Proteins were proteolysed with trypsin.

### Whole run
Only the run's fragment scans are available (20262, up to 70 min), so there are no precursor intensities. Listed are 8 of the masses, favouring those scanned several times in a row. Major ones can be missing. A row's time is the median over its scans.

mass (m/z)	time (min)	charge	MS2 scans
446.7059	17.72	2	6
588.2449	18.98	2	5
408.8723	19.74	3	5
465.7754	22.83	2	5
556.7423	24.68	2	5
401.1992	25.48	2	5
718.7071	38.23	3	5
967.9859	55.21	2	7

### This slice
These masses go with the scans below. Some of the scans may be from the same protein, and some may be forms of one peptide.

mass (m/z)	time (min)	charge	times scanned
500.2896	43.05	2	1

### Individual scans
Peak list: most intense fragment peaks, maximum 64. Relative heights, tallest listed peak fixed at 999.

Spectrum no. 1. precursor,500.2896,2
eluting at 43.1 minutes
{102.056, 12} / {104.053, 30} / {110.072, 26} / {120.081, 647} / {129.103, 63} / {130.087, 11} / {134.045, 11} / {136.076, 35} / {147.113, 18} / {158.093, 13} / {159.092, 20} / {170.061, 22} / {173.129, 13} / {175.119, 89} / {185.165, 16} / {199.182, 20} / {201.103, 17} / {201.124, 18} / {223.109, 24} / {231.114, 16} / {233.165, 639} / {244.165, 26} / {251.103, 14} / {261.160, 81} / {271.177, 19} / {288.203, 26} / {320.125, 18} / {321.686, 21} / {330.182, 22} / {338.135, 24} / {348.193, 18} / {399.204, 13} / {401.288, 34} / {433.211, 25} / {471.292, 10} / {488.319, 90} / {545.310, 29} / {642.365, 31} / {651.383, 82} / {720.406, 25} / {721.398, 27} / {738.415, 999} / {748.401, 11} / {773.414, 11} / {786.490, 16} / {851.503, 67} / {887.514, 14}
Suggested sequence: FLSYKVNK as its M+1 isotope
Confidence: low
Runners-up: FLYSKVNK as its M+1 isotope (very low)
Labelled peaks (top candidate): b6 (738.415), imm. F (120.081), a2 (233.165), y4 (488.319), y5 (651.383), b2 (261.160), y7 (851.503), y1-H2O (129.103), imm. Y (136.076), b6-NH3 (721.398), b6-H2O (720.406), internal-SY-CO (223.109), b3-H2O (330.182), y1 (147.113), b3 (348.193), internal-LS (201.124), internal-SY (251.103), internal-LS-CO (173.129), y1-NH3 (130.087), y4-NH3 (471.292)

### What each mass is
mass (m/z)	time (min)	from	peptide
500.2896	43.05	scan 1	FLSYKVNK as its M+1 isotope (uncertain)